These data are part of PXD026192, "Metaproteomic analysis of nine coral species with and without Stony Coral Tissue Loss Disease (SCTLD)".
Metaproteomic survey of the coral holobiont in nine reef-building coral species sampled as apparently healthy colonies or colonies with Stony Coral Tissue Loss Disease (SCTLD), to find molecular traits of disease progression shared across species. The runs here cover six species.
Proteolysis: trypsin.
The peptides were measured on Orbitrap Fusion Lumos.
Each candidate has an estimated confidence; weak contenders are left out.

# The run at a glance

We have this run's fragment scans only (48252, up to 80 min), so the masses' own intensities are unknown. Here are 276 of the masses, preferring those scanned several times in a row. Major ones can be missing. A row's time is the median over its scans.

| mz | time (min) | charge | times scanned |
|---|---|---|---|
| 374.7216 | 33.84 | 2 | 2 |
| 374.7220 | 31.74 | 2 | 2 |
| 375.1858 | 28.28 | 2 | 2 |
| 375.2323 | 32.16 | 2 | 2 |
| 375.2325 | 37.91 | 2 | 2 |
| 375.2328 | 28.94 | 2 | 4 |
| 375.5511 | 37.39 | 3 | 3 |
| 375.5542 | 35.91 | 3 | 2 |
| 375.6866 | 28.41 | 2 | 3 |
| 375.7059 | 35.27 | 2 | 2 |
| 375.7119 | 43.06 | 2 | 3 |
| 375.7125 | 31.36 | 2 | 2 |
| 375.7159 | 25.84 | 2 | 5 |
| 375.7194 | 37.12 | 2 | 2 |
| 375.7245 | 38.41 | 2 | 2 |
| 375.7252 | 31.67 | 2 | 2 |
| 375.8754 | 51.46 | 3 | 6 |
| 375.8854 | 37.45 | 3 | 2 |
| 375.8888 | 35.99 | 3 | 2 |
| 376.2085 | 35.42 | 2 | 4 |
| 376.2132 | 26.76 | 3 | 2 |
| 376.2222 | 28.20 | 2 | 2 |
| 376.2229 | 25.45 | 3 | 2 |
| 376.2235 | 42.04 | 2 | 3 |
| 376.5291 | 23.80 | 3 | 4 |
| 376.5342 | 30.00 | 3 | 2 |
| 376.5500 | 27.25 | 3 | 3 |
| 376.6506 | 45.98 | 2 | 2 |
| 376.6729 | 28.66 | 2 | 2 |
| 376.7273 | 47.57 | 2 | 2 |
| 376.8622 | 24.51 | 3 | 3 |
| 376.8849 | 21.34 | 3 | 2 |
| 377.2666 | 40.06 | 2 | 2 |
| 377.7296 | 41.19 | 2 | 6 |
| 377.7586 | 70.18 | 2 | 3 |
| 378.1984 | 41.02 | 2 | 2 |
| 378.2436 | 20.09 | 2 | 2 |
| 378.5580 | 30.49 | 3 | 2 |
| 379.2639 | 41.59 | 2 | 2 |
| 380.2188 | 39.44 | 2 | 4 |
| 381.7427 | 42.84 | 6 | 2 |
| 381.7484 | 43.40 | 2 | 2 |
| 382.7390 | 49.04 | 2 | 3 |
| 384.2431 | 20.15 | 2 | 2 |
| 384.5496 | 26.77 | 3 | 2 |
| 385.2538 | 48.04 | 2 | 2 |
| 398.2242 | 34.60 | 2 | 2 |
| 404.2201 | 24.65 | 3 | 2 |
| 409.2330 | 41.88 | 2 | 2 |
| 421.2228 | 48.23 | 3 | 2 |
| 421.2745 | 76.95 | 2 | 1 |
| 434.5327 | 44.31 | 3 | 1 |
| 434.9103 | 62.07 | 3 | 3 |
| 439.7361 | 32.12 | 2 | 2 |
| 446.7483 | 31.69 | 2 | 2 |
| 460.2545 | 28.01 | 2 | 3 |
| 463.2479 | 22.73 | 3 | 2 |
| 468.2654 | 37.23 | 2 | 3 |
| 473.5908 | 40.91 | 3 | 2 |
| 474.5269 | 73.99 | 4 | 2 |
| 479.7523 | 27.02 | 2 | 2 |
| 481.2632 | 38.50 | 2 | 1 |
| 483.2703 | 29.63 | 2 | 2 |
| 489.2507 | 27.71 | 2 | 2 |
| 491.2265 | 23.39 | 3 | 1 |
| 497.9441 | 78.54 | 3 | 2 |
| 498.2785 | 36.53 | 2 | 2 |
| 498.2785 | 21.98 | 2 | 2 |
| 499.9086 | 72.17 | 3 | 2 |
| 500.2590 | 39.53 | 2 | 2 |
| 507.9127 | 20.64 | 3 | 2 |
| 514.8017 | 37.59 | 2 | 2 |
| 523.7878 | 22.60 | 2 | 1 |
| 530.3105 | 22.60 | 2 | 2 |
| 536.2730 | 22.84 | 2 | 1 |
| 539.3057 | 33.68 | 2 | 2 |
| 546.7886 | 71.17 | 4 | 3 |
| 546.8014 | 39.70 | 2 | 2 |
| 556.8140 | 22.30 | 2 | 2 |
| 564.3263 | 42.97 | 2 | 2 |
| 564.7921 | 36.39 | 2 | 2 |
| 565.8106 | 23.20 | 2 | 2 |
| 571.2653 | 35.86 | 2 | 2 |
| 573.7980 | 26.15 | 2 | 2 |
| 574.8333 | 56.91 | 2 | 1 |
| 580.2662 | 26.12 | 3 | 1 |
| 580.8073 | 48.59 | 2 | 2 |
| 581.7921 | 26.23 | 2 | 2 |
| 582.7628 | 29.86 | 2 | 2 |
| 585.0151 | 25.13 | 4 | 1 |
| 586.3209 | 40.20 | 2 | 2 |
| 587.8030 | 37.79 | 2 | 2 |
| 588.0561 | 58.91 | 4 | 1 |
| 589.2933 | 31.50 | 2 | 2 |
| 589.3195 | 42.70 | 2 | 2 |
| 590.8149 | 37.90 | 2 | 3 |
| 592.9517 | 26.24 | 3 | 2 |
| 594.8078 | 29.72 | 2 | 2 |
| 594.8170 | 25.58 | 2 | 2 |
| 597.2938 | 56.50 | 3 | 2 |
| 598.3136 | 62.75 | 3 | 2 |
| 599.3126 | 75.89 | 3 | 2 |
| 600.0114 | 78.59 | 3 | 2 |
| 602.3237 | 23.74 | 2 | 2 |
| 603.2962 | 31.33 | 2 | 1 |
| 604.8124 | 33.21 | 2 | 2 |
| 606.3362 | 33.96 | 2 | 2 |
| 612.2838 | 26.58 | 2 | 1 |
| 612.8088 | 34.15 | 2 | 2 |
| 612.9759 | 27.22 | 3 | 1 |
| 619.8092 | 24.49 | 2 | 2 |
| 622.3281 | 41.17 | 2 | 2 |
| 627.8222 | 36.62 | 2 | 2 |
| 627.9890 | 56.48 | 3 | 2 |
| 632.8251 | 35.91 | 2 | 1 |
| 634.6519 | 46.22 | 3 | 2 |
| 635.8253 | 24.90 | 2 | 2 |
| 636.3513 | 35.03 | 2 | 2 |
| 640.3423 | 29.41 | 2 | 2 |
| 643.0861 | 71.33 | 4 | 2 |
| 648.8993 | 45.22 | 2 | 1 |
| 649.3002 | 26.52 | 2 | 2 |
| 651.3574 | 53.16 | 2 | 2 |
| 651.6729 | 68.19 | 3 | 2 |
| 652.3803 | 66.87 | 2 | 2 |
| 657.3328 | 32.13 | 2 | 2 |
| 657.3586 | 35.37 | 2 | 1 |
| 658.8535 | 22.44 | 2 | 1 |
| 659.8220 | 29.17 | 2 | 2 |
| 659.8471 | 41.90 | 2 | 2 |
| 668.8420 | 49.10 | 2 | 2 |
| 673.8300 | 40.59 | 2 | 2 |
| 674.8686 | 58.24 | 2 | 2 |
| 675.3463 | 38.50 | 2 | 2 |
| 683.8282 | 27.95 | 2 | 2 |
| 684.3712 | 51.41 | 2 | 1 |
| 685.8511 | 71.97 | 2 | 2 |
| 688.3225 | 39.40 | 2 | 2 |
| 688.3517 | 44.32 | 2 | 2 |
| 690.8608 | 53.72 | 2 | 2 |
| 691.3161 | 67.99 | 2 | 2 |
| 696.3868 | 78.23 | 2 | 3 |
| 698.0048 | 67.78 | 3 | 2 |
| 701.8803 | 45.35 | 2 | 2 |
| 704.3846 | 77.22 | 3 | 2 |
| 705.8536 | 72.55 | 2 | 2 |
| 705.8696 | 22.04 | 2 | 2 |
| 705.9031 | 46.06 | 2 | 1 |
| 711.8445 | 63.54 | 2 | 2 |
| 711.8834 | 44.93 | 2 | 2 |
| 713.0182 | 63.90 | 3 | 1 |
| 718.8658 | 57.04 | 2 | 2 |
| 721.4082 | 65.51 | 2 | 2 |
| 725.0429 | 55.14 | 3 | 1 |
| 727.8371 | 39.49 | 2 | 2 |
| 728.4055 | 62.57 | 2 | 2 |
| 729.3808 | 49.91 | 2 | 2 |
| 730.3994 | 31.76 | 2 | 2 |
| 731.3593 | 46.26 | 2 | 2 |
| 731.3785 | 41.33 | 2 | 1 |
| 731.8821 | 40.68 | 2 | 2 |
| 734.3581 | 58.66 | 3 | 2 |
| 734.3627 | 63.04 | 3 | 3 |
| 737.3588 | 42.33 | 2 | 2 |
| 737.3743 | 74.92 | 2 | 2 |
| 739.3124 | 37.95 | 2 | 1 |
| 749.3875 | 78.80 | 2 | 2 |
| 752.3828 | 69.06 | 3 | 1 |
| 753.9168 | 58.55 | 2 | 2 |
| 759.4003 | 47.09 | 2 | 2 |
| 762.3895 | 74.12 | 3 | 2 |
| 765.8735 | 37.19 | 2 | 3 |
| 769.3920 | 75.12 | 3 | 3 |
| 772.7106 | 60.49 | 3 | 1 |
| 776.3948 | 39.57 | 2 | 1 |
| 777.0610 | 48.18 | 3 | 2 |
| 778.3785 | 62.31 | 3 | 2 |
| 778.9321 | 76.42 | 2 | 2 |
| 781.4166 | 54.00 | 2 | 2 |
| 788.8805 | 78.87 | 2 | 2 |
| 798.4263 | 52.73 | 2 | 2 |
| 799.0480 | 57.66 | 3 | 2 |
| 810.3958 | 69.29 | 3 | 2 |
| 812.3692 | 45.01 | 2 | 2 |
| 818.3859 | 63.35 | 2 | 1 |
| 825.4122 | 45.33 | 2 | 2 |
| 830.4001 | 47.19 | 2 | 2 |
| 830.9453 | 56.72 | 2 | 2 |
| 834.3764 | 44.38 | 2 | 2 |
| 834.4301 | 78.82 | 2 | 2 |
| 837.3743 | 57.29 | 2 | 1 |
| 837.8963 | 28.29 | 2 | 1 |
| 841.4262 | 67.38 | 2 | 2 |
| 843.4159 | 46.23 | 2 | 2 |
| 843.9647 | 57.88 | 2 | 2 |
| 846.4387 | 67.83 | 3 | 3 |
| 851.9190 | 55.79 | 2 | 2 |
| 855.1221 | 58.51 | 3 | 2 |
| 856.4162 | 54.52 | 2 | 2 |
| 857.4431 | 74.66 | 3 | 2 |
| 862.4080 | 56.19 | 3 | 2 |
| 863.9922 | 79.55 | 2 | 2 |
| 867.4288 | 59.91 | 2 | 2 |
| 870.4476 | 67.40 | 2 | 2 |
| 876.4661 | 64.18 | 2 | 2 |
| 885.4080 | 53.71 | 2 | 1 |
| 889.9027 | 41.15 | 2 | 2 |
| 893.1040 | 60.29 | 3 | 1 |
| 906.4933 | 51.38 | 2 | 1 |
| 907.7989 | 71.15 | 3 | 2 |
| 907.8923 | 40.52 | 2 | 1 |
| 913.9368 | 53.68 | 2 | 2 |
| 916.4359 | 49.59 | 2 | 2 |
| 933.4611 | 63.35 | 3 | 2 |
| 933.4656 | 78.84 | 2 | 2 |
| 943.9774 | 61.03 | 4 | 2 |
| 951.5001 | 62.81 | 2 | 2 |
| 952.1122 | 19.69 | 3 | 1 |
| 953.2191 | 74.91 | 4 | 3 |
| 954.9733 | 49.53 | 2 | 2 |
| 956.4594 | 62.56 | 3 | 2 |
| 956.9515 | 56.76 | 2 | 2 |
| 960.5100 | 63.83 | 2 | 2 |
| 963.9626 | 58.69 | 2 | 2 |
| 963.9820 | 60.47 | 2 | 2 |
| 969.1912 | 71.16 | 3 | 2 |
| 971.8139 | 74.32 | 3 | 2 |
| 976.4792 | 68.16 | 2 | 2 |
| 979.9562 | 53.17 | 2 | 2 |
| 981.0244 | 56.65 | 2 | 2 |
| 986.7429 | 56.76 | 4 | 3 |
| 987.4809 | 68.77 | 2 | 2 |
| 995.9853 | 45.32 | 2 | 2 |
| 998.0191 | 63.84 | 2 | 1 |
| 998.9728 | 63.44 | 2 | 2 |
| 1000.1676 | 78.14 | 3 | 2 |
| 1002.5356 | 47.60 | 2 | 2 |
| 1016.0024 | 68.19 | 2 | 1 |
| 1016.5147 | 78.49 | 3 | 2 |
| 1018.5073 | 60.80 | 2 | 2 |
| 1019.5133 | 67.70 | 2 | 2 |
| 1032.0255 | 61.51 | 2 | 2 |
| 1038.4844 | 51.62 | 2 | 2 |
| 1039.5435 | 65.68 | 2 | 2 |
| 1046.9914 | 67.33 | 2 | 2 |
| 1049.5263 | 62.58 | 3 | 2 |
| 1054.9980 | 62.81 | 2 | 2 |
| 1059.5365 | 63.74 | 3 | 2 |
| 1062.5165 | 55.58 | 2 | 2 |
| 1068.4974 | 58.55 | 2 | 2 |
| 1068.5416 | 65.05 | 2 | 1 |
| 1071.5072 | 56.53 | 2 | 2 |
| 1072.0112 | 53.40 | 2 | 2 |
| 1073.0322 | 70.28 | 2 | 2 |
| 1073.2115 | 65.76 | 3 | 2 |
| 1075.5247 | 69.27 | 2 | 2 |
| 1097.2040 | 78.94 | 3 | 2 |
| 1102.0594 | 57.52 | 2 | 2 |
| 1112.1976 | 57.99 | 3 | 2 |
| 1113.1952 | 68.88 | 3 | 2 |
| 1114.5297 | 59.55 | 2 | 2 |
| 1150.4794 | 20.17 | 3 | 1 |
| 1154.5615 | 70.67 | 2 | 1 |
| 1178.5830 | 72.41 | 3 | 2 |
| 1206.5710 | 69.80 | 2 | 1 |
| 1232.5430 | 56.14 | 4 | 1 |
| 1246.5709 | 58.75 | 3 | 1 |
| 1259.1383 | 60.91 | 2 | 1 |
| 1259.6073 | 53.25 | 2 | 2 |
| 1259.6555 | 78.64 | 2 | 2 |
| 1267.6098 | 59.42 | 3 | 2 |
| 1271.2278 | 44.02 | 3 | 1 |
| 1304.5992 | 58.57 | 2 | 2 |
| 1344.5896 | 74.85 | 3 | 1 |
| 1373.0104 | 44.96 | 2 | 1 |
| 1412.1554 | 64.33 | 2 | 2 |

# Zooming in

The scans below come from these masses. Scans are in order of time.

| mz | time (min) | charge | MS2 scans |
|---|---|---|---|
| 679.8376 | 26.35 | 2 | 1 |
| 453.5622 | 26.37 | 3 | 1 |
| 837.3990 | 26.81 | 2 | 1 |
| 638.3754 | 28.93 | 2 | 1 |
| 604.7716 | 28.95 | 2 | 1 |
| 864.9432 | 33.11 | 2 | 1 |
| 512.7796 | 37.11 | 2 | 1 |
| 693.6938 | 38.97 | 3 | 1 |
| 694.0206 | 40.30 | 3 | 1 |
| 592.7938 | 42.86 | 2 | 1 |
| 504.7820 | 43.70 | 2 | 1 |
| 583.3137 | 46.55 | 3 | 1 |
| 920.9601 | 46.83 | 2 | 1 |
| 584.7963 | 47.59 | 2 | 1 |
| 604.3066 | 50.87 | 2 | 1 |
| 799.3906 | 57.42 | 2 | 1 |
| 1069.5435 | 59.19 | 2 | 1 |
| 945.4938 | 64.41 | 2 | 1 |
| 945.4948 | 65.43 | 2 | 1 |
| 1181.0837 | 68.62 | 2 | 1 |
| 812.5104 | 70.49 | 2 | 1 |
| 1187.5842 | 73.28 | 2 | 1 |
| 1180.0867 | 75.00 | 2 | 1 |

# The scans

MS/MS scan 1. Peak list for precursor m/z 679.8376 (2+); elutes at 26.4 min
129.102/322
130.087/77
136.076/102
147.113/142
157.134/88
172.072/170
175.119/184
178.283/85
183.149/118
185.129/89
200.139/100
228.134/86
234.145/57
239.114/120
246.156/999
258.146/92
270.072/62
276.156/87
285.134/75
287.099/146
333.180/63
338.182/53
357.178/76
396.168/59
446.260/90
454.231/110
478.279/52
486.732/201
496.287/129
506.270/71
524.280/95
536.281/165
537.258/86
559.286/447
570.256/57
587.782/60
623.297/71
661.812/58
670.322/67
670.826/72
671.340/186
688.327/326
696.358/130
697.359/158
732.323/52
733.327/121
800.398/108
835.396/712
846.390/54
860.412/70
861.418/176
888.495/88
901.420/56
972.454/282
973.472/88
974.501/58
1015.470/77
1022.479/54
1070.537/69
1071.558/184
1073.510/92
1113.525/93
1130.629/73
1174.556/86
Candidate sequences:
1) LATTHFEPTDAR 99%
Peak annotations:
- 246.156: y2
- 835.396: y7
- 559.286: y5
- 688.327: y6
- 972.454: y8
- 486.732: y8^2
- 175.119: y1
- 496.287: a5
- 239.114: int. TH
- 800.398: b7
- 524.280: b5
- 1113.525: b10
- 1073.510: y9
- 185.129: b2
- 157.134: a2
- 537.258: y9^2
- 1174.556: y10
- 285.134: int. HF
- 623.297: y11^2
- 506.270: b5-18
- 670.322: y6-18
- 587.782: y10^2

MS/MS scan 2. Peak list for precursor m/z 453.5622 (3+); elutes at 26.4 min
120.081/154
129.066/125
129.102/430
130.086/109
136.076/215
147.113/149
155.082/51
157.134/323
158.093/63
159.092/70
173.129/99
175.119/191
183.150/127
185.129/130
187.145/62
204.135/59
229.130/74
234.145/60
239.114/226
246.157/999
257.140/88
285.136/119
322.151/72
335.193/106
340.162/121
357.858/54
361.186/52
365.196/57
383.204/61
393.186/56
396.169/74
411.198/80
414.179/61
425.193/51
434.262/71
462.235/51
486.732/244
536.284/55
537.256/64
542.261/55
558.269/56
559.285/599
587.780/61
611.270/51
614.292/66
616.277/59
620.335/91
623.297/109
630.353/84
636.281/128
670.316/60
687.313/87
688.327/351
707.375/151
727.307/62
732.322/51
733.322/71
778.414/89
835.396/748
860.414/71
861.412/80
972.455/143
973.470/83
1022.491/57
The same neutral mass as scan 1, at another charge and at about the same time. Shared peaks include that scan's y5, y6, y7, y8, y8^2, y9^2, y10^2 and y11^2.
Candidate sequences:
1) LATTHFEPTDAR 99%
Peak annotations:
- 246.157: y2
- 835.396: y7
- 559.285: y5
- 688.327: y6
- 157.134: a2
- 486.732: y8^2
- 239.114: int. TH
- 175.119: y1
- 120.081: imm. F
- 972.455: y8
- 185.129: b2
- 340.162: int. TTH
- 285.136: int. HF
- 623.297: y11^2
- 257.140: int. HF-28
- 411.198: int. ATTH
- 229.130: y2-17
- 396.169: int. HFE-18
- 322.151: int. TTH-18
- 614.292: y11-18^2
- 537.256: y9^2
- 158.093: y1-17
- 587.780: y10^2
- 414.179: int. HFE
- 670.316: y6-18
- 542.261: y5-17
- 361.186: y3
- 462.235: y4

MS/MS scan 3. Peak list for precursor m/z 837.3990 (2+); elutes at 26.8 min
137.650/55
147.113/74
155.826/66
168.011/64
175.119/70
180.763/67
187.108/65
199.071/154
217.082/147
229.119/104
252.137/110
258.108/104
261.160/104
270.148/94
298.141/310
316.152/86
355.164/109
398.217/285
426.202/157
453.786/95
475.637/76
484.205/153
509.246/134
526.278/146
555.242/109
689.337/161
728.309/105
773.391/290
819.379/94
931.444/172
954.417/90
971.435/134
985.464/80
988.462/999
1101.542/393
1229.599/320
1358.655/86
Candidate sequences:
1) ESVEGAIGGNAYQHNK 99%
Peak annotations:
- 988.462: y9
- 1101.542: y10
- 1229.599: y12
- 298.141: b3-18
- 398.217: y3
- 931.444: y8
- 689.337: y5
- 199.071: b2-18
- 484.205: b5-18
- 217.082: b2
- 526.278: y4
- 971.435: y9-17
- 509.246: y4-17
- 555.242: b6-18
- 229.119: int. VE
- 261.160: y2
- 258.108: int. EGA
- 1358.655: y13
- 316.152: b3
- 985.464: b11
- 147.113: y1
- 187.108: int. SV

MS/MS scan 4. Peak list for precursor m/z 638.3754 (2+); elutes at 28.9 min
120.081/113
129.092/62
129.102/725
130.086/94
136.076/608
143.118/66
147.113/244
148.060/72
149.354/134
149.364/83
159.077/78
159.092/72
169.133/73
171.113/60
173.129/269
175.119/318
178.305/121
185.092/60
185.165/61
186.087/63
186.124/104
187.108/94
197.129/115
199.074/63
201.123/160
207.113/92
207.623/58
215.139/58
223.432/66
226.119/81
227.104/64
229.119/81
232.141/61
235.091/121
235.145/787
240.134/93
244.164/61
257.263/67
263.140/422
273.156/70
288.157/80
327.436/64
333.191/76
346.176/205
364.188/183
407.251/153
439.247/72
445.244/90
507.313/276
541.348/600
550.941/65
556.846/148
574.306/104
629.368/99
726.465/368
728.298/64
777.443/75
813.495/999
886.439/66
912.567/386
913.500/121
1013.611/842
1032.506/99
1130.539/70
Candidate sequences:
1) YVTVSGKPVLGR 99%
Peak annotations:
- 813.495: y8
- 1013.611: y10
- 235.145: a2
- 136.076: imm. Y
- 541.348: y5
- 263.140: b2
- 912.567: y9
- 726.465: y7
- 175.119: y1
- 507.313: y10^2
- 173.129: int. VT-28
- 346.176: b3-18
- 364.188: b3
- 201.123: int. VT
- 407.251: y8^2
- 556.846: y11^2
- 197.129: int. PV
- 186.124: int. GK
- 629.368: precursor-18^2
- 187.108: int. VS
- 445.244: b4-18
- 288.157: int. TVS
- 169.133: int. PV-28
- 273.156: int. SGK
- 143.118: int. LG-28
- 232.141: y2
- 171.113: int. LG

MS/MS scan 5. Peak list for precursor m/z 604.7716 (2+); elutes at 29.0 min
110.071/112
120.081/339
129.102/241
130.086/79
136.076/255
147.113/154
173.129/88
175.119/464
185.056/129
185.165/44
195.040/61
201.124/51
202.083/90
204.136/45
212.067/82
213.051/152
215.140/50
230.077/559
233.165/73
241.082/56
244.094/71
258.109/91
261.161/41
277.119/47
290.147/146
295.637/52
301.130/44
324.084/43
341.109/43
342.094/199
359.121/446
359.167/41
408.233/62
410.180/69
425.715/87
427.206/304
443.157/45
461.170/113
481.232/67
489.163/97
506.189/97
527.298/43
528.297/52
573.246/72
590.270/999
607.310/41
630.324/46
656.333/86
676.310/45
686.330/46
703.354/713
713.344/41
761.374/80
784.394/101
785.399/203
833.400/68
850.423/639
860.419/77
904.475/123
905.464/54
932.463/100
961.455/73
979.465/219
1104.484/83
Candidate sequences:
1) ENDFIYHDR 99%
Peak annotations:
- 590.270: y4
- 703.354: y5
- 850.423: y6
- 230.077: int. ND
- 175.119: y1
- 359.121: b3
- 120.081: imm. F
- 427.206: y3
- 136.076: imm. Y
- 342.094: b3-17
- 290.147: y2
- 110.071: imm. H
- 489.163: b4-17
- 506.189: b4
- 202.083: int. ND-28
- 425.715: y6^2
- 233.165: int. FI-28
- 573.246: y4-17
- 244.094: b2
- 410.180: y3-17
- 833.400: y6-17
- 295.637: y4^2
- 686.330: y5-17
- 301.130: int. YH
- 341.109: b3-18
- 261.161: int. FI

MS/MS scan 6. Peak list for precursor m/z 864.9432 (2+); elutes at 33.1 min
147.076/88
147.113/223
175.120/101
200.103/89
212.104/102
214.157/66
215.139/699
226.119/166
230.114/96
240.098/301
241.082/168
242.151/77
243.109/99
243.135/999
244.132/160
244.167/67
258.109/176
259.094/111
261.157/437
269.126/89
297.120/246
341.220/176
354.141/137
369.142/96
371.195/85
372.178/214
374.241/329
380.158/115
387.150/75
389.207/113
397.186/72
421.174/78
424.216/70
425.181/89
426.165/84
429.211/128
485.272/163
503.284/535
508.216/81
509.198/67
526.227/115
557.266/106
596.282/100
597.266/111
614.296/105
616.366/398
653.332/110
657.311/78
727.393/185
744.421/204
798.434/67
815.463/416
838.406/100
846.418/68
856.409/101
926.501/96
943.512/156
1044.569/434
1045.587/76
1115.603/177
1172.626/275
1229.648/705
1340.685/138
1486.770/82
Candidate sequences: no peptide assigned

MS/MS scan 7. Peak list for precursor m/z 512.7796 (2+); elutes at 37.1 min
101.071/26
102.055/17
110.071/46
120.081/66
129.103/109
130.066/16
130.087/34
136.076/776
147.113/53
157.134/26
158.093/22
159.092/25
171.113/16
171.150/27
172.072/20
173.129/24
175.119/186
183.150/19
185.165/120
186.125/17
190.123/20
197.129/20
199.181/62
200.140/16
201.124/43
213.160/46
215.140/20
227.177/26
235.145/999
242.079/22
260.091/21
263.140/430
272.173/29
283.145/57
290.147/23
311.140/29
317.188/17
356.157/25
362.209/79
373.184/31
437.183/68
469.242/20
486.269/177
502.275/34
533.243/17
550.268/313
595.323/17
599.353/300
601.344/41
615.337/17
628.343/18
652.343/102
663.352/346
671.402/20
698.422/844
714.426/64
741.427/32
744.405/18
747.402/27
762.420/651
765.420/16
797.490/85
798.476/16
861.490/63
Candidate sequences:
1) YVVILM[+15.9949]DR 99%
Peak annotations:
- 235.145: a2
- 698.422: y6-64
- 136.076: imm. Y
- 762.420: y6
- 263.140: b2
- 663.352: y5
- 550.268: y4
- 599.353: y5-64
- 175.119: y1
- 486.269: y4-64
- 185.165: int. VI-28
- 797.490: y7-64
- 362.209: b3
- 437.183: y3
- 861.490: y7
- 199.181: int. IL-28
- 213.160: int. VI
- 373.184: y3-64
- 227.177: int. IL
- 290.147: y2
- 158.093: y1-17
- 744.405: y6-18
- 533.243: y4-17

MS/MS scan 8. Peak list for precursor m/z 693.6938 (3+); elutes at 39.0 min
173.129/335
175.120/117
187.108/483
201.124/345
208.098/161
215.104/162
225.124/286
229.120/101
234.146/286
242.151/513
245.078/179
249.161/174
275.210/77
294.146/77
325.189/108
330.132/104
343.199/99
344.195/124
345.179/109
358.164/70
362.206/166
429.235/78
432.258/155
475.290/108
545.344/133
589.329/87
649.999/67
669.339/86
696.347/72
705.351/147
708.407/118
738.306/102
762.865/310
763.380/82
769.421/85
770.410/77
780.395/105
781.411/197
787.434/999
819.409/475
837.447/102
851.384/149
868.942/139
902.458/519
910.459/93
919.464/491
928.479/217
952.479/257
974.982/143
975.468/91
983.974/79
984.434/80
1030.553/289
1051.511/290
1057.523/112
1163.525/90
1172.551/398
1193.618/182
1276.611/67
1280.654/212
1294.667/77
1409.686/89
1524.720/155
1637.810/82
Candidate sequences:
1) LQTVLDESYKDPTNLQSK 99%
Peak annotations:
- 787.434: y7
- 902.458: y8
- 242.151: b2
- 919.464: y16^2
- 819.409: y14^2
- 201.124: int. TV
- 173.129: int. TV-28
- 762.865: y13^2
- 1030.553: y9
- 225.124: b2-17
- 234.146: y2
- 1280.654: y11
- 781.411: b7-18
- 1193.618: y10
- 245.078: int. DE
- 362.206: y3
- 1524.720: y13
- 705.351: y12^2
- 974.982: y17-17^2
- 868.942: y15^2
- 344.195: y3-18
- 345.179: y3-17
- 325.189: b3-18
- 475.290: y4
- 229.120: int. LD
- 343.199: b3
- 910.459: y16-18^2
- 1409.686: y12
- 589.329: y5
- 769.421: y7-18
- 1637.810: y14
- 429.235: int. TVLD
- 770.410: y7-17
- 696.347: y12-18^2
- 358.164: int. LDE

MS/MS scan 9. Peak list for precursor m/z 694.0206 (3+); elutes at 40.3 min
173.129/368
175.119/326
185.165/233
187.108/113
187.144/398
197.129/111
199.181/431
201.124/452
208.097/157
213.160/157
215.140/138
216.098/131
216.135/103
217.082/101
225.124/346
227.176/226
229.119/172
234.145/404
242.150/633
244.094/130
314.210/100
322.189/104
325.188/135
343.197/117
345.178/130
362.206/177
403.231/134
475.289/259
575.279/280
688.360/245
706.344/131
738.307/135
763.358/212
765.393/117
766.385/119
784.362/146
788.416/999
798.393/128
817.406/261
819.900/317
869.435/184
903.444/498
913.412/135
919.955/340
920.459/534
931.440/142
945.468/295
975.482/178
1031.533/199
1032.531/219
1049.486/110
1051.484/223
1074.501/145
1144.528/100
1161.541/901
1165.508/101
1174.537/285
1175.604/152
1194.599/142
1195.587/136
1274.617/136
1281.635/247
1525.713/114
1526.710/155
Compared with scan 8, the neutral mass is about 0.98 Da heavier. The peaks in common include that scan's b2, b3, y2, y3 and y4. Shifted by that mass: that scan's y7 to 788.416, y8 to 903.444, y9 to 1031.533, y10 to 1194.599, y11 to 1281.635.
Candidate sequences:
1) LQTVLDESYKDPTN[+0.9840]LQSK 95%
Peak annotations:
- 788.416: y7
- 242.150: b2
- 920.459: y16^2 iso1
- 903.444: y8
- 234.145: y2
- 225.124: b2-17
- 919.955: y16^2
- 819.900: y14^2
- 475.289: y4
- 1281.635: y11
- 1032.531: y9 iso1
- 763.358: y13^2
- 1031.533: y9
- 869.435: y15^2
- 975.482: y17-17^2
- 362.206: y3
- 1526.710: y13 iso1
- 1194.599: y10
- 1274.617: b11-18
- 325.188: b3-18
- 345.178: y3-17
- 343.197: b3
- 1525.713: y13
- 216.135: y2-18
- 314.210: int. TVL

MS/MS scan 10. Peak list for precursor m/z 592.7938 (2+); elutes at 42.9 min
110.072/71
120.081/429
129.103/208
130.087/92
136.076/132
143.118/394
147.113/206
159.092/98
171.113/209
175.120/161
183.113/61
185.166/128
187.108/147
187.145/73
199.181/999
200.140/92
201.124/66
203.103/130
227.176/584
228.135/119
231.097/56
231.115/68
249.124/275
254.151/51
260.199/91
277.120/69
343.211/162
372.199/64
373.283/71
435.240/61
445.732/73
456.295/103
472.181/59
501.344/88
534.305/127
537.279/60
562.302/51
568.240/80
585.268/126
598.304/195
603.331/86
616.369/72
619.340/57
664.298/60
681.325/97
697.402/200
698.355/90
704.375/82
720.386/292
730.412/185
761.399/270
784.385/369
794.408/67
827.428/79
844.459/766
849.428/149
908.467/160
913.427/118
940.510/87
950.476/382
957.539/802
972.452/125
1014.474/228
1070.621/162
Candidate sequences:
1) AVTEWYM[+15.9949]LR 99%
Peak annotations:
- 143.118: a2
- 950.476: y7-64
- 784.385: y5
- 720.386: y5-64
- 1014.474: y7
- 171.113: b2
- 598.304: y4
- 175.120: y1
- 849.428: y6-64
- 136.076: imm. Y
- 534.305: y4-64
- 913.427: y6
- 159.092: imm. W
- 435.240: y3
- 254.151: b3-18

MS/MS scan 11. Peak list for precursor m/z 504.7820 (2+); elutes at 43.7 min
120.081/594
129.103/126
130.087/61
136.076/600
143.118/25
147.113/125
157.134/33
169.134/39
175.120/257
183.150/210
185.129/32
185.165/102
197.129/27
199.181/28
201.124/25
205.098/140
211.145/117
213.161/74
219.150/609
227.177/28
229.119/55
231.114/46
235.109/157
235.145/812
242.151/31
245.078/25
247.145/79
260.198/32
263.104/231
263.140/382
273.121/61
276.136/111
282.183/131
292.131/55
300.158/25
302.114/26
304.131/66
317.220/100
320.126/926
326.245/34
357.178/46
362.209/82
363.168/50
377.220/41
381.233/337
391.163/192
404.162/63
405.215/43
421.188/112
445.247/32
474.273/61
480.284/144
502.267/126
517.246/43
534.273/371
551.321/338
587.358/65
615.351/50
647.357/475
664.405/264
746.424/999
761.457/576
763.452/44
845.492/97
Compared with scan 7, this peptide measures about 16.00 Da lighter. Recurring here: that scan's b2, b3 and y1. Moved by the same mass: that scan's y3 to 421.188, y4 to 534.273, y5 to 647.357, y6 to 746.424, y7 to 845.492.
Candidate sequences:
1) YVVILMDR 99%
Peak annotations:
- 746.424: y6
- 235.145: a2
- 136.076: imm. Y
- 647.357: y5
- 263.140: b2
- 534.273: y4
- 175.120: y1
- 421.188: y3
- 845.492: y7
- 362.209: b3
- 404.162: y3-17
- 273.121: y2-17
- 517.246: y4-17
- 326.245: int. VIL

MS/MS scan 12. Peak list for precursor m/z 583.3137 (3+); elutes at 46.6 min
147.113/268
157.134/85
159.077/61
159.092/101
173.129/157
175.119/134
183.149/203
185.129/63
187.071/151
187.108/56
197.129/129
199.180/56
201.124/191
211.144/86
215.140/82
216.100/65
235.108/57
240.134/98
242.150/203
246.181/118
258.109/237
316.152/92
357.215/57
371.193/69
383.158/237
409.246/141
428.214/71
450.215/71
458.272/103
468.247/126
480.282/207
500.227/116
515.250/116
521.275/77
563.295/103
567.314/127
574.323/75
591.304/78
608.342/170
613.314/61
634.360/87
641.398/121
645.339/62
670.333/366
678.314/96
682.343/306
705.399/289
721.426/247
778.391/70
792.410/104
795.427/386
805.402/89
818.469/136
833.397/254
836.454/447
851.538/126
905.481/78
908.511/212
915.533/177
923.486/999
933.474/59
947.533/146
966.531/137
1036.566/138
Candidate sequences:
1) HSQFIGYPISLMVQK 95%
Peak annotations:
- 670.333: b6
- 705.399: y6
- 147.113: y1
- 833.397: b7
- 915.533: y8
- 500.227: b4
- 792.410: b14-18^2
- 458.272: y8^2
- 805.402: a7
- 613.314: b5
- 357.215: y3-17

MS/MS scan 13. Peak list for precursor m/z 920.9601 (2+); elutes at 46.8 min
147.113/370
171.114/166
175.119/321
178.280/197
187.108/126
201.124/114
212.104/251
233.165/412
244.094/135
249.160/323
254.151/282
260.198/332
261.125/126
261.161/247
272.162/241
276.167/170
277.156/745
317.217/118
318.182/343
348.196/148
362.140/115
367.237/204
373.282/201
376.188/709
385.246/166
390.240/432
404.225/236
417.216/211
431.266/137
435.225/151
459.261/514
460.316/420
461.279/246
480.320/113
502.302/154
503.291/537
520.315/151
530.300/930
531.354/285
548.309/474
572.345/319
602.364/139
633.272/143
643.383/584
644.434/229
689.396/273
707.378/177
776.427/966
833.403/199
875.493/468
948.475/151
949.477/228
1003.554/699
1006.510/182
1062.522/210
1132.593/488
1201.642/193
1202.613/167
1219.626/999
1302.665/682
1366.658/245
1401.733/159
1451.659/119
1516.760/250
Candidate sequences:
1) LFDVM[+15.9949]SEQVSSVVQSR[+14.0157] 60%
2) another sequence or form 40%
Peak annotations:
- 1219.626: y11
- 776.427: y7
- 376.188: b3
- 1003.554: y9
- 1302.665: y12-64
- 503.291: y4
- 1132.593: y10
- 875.493: y8
- 233.165: a2
- 689.396: y6
- 1516.760: y14-64
- 261.161: b2
- 1366.658: y12
- 404.225: y3
- 276.167: y2
- 1202.613: y11-17
- 1401.733: y13-64
- 348.196: a3
- 602.364: y5
- 362.140: int. DVM[+15.9949]

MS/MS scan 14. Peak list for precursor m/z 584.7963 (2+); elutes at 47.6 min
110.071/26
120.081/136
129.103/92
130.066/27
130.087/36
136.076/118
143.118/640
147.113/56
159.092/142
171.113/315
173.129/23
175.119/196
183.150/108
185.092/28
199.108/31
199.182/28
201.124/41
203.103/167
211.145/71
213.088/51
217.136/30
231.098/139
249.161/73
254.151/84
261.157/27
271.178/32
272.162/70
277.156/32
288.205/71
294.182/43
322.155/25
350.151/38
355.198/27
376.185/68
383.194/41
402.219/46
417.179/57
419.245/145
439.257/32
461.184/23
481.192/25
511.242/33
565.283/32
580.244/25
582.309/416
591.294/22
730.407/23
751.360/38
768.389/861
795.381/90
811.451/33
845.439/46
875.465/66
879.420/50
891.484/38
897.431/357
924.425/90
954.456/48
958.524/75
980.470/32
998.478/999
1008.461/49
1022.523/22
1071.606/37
Relative to scan 10, the neutral mass is about 16.00 Da lighter. Recurring here: scan 10's b2 and y1. Moved by the same mass: scan 10's y3 to 419.245, y4 to 582.309, y5 to 768.389, y6 to 897.431, y7 to 998.478.
Candidate sequences:
1) AVTEWYMLR 99%
Peak annotations:
- 998.478: y7
- 768.389: y5
- 143.118: a2
- 582.309: y4
- 897.431: y6
- 171.113: b2
- 175.119: y1
- 203.103: int. TE-28
- 419.245: y3
- 159.092: imm. W
- 231.098: int. TE
- 136.076: imm. Y
- 254.151: b3-18
- 288.205: y2
- 272.162: b3
- 376.185: y5-17^2
- 417.179: int. TEW
- 213.088: int. TE-18
- 879.420: y6-18
- 402.219: y3-17
- 201.124: int. VT
- 383.194: b4-18
- 350.151: int. WY
- 751.360: y5-17
- 980.470: y7-18
- 271.178: y2-17
- 565.283: y4-17
- 481.192: int. WYM
- 580.244: int. TEWY
- 322.155: int. WY-28
- 173.129: int. VT-28

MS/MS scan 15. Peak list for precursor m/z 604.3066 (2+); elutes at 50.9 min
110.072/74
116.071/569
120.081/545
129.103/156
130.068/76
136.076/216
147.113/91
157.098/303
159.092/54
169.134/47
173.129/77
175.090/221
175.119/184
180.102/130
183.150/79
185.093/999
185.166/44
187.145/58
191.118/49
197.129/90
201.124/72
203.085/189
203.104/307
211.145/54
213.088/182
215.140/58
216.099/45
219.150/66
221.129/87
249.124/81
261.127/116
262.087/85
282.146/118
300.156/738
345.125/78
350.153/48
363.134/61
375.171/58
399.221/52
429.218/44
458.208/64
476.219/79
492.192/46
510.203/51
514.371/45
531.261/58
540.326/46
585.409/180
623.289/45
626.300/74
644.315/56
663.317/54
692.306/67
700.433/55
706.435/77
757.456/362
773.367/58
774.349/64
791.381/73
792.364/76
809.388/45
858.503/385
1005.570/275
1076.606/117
Candidate sequences:
1) IM[+15.9949]NTFSVVPSP 99%
Peak annotations:
- 185.093: y2-18
- 300.156: y3
- 116.071: y1
- 120.081: imm. F
- 203.104: y2
- 282.146: y3-18
- 261.127: b2
- 197.129: b2-64
- 221.129: int. TF-28
- 262.087: int. M[+15.9949]N
- 249.124: int. TF
- 476.219: b4
- 345.125: int. M[+15.9949]NT-18
- 792.364: b7-17
- 791.381: b7-18
- 692.306: b6-18
- 458.208: b4-18
- 363.134: int. M[+15.9949]NT
- 375.171: b3
- 399.221: y4
- 510.203: int. M[+15.9949]NTF
- 809.388: b7
- 216.099: int. NT
- 623.289: b5

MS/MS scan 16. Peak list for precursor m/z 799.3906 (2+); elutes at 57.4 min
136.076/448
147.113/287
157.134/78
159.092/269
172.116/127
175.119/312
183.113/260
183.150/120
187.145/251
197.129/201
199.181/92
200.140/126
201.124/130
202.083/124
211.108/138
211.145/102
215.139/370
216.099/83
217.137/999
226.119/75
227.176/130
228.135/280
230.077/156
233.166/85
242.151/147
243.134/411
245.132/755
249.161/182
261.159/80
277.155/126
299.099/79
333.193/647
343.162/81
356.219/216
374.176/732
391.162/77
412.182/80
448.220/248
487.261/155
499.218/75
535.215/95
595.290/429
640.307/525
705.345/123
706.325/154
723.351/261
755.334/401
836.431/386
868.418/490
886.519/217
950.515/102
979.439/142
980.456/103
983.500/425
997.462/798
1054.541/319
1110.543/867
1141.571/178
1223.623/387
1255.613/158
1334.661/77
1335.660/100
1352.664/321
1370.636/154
Candidate sequences:
1) LNDNSAFLQFN[+0.9840]WK 99%
Peak annotations:
- 333.193: y2
- 595.290: y4
- 983.500: y7
- 836.431: y6
- 1054.541: y8
- 147.113: y1
- 228.135: b2
- 159.092: imm. W
- 723.351: y5
- 448.220: y3
- 1141.571: y9
- 1255.613: y10
- 1370.636: y11
- 706.325: y5-17
- 211.108: b2-17
- 200.140: a2
- 343.162: b3
- 391.162: int. QFN[+0.9840]

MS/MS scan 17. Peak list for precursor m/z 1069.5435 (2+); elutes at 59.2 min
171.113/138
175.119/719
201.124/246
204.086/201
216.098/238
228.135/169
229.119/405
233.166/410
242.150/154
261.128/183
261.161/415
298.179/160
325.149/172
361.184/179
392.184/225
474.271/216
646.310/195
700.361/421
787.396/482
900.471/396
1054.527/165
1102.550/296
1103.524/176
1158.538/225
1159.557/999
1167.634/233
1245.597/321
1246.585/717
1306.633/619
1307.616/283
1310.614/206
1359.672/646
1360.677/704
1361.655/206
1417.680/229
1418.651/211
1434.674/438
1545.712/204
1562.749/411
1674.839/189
Candidate sequences:
1) FLTTLQQFGSDISPEIGER 99%
Peak annotations:
- 1159.557: y11
- 175.119: y1
- 1306.633: y12
- 787.396: y7
- 1434.674: y13
- 700.361: y6
- 261.161: b2
- 1562.749: y14
- 233.166: a2
- 229.119: int. DI
- 900.471: y8
- 1102.550: y10
- 201.124: int. IS
- 1417.680: y13-17
- 474.271: y4
- 1545.712: y14-17
- 361.184: y3
- 298.179: int. ISP
- 242.150: int. LQ
- 171.113: int. IG

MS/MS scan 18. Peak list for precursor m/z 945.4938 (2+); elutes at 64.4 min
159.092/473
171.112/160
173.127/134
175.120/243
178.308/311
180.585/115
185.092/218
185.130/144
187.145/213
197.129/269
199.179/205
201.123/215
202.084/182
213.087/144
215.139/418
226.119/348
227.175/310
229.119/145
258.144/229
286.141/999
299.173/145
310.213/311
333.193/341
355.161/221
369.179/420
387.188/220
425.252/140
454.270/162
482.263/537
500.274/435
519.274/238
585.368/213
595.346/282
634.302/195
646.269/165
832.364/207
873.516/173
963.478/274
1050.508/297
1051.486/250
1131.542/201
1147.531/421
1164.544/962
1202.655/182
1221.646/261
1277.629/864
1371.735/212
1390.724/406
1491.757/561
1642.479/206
Candidate sequences: no reliable match

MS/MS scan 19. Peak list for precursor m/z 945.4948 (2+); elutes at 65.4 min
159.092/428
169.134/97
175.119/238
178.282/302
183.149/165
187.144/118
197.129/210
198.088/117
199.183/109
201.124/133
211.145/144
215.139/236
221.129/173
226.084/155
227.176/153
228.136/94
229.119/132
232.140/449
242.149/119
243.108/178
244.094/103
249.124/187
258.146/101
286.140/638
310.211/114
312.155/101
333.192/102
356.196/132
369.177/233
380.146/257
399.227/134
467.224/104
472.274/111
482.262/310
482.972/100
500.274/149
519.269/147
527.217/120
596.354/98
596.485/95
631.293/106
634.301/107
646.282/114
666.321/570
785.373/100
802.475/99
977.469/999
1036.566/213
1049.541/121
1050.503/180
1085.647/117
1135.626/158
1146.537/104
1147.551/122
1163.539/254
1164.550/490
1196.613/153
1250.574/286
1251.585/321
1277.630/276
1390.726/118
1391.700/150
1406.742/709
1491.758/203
Candidate sequences: not identified

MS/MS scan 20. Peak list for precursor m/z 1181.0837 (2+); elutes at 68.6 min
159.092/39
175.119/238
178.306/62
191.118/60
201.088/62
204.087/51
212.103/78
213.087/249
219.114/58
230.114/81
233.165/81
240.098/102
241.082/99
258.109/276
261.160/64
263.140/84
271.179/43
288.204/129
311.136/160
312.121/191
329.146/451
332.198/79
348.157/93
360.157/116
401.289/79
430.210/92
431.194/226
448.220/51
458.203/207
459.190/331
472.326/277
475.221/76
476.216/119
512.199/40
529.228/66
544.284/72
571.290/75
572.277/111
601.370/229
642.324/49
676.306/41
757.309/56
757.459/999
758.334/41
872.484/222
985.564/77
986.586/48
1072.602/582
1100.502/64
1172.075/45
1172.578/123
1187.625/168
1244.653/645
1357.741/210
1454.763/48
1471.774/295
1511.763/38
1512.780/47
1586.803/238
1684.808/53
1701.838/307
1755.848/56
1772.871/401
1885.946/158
Candidate sequences: unknown

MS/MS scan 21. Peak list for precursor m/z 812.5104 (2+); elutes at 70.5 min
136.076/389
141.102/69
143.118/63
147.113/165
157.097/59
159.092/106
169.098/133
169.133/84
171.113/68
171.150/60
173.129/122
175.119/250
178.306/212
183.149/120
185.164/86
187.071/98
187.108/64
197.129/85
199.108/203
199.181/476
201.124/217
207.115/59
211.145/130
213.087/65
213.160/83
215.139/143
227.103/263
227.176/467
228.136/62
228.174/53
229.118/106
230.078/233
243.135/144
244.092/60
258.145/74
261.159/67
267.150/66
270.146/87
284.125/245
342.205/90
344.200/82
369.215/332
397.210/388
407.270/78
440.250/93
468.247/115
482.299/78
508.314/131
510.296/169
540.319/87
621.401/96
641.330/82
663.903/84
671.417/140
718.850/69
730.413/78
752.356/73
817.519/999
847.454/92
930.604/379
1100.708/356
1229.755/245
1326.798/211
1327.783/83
Candidate sequences:
1) LIAPEGIIPVLTFLK 99%
Peak annotations:
- 817.519: y7
- 199.181: a2
- 227.176: b2
- 397.210: int. PEGI
- 930.604: y8
- 1100.708: y10
- 1229.755: y11
- 284.125: int. PEG
- 1326.798: y12
- 510.296: int. PEGII
- 147.113: y1
- 671.417: int. PVLTFL
- 508.314: y4
- 621.401: y5
- 663.903: y12^2
- 407.270: y3

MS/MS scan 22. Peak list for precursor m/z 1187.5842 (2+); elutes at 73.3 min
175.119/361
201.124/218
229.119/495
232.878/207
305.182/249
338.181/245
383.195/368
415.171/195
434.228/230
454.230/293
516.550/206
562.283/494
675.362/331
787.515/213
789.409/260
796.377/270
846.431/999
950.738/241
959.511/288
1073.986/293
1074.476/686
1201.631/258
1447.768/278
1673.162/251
Candidate sequences:
1) DLATAYDIYM[+15.9949]ELLGNLQEGTK 90%
Peak annotations:
- 846.431: y8
- 229.119: b2
- 562.283: y5
- 383.195: b4-18
- 675.362: y6
- 454.230: b5-18
- 959.511: y9
- 789.409: y7
- 1201.631: y11
- 305.182: y3
- 434.228: y4
- 201.124: a2

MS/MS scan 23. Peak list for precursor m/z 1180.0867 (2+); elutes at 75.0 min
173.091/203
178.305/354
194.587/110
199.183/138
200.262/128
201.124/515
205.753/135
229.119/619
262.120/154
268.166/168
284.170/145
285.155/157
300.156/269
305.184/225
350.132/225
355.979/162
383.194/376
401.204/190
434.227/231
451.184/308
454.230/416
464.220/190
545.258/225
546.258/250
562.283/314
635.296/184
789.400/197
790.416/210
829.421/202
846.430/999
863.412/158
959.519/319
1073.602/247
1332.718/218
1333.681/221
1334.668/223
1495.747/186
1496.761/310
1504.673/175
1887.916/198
Candidate sequences:
1) DLATAYDIYMELLGNLQEGTK selected as M+1 99%
Peak annotations:
- 846.430: y8
- 229.119: b2
- 201.124: a2
- 454.230: b5-18
- 383.194: b4-18
- 959.519: y9
- 562.283: y5
- 1496.761: y13 iso1
- 451.184: int. TAYD
- 300.156: b3
- 546.258: y5-17 iso1
- 434.227: y4
- 305.184: y3
- 545.258: y5-17
- 173.091: int. AT
- 829.421: y8-17
- 789.400: y7
- 401.204: b4
- 1495.747: y13
- 635.296: b6
- 863.412: b8
- 285.155: int. LGN

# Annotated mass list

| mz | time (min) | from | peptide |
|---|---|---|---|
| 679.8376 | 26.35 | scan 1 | LATTHFEPTDAR |
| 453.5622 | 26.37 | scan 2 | LATTHFEPTDAR |
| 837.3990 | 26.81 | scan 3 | ESVEGAIGGNAYQHNK |
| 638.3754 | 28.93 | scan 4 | YVTVSGKPVLGR |
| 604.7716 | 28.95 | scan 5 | ENDFIYHDR |
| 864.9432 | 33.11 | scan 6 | no label |
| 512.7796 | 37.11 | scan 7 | YVVILM[+15.9949]DR |
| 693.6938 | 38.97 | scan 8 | LQTVLDESYKDPTNLQSK |
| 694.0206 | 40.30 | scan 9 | LQTVLDESYKDPTN[+0.9840]LQSK |
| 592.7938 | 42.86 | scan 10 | AVTEWYM[+15.9949]LR |
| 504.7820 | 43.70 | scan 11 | YVVILMDR |
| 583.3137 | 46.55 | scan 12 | HSQFIGYPISLMVQK |
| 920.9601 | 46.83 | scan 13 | LFDVM[+15.9949]SEQVSSVVQSR[+14.0157] (uncertain) |
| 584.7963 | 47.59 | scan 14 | AVTEWYMLR |
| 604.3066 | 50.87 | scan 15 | IM[+15.9949]NTFSVVPSP |
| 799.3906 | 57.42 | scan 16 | LNDNSAFLQFN[+0.9840]WK |
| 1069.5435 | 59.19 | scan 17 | FLTTLQQFGSDISPEIGER |
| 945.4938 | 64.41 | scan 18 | no label |
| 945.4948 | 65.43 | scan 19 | no label |
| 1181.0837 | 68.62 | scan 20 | no label |
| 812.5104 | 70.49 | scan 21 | LIAPEGIIPVLTFLK |
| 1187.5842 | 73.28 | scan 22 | DLATAYDIYM[+15.9949]ELLGNLQEGTK |
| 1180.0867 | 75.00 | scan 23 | DLATAYDIYMELLGNLQEGTK selected as M+1 |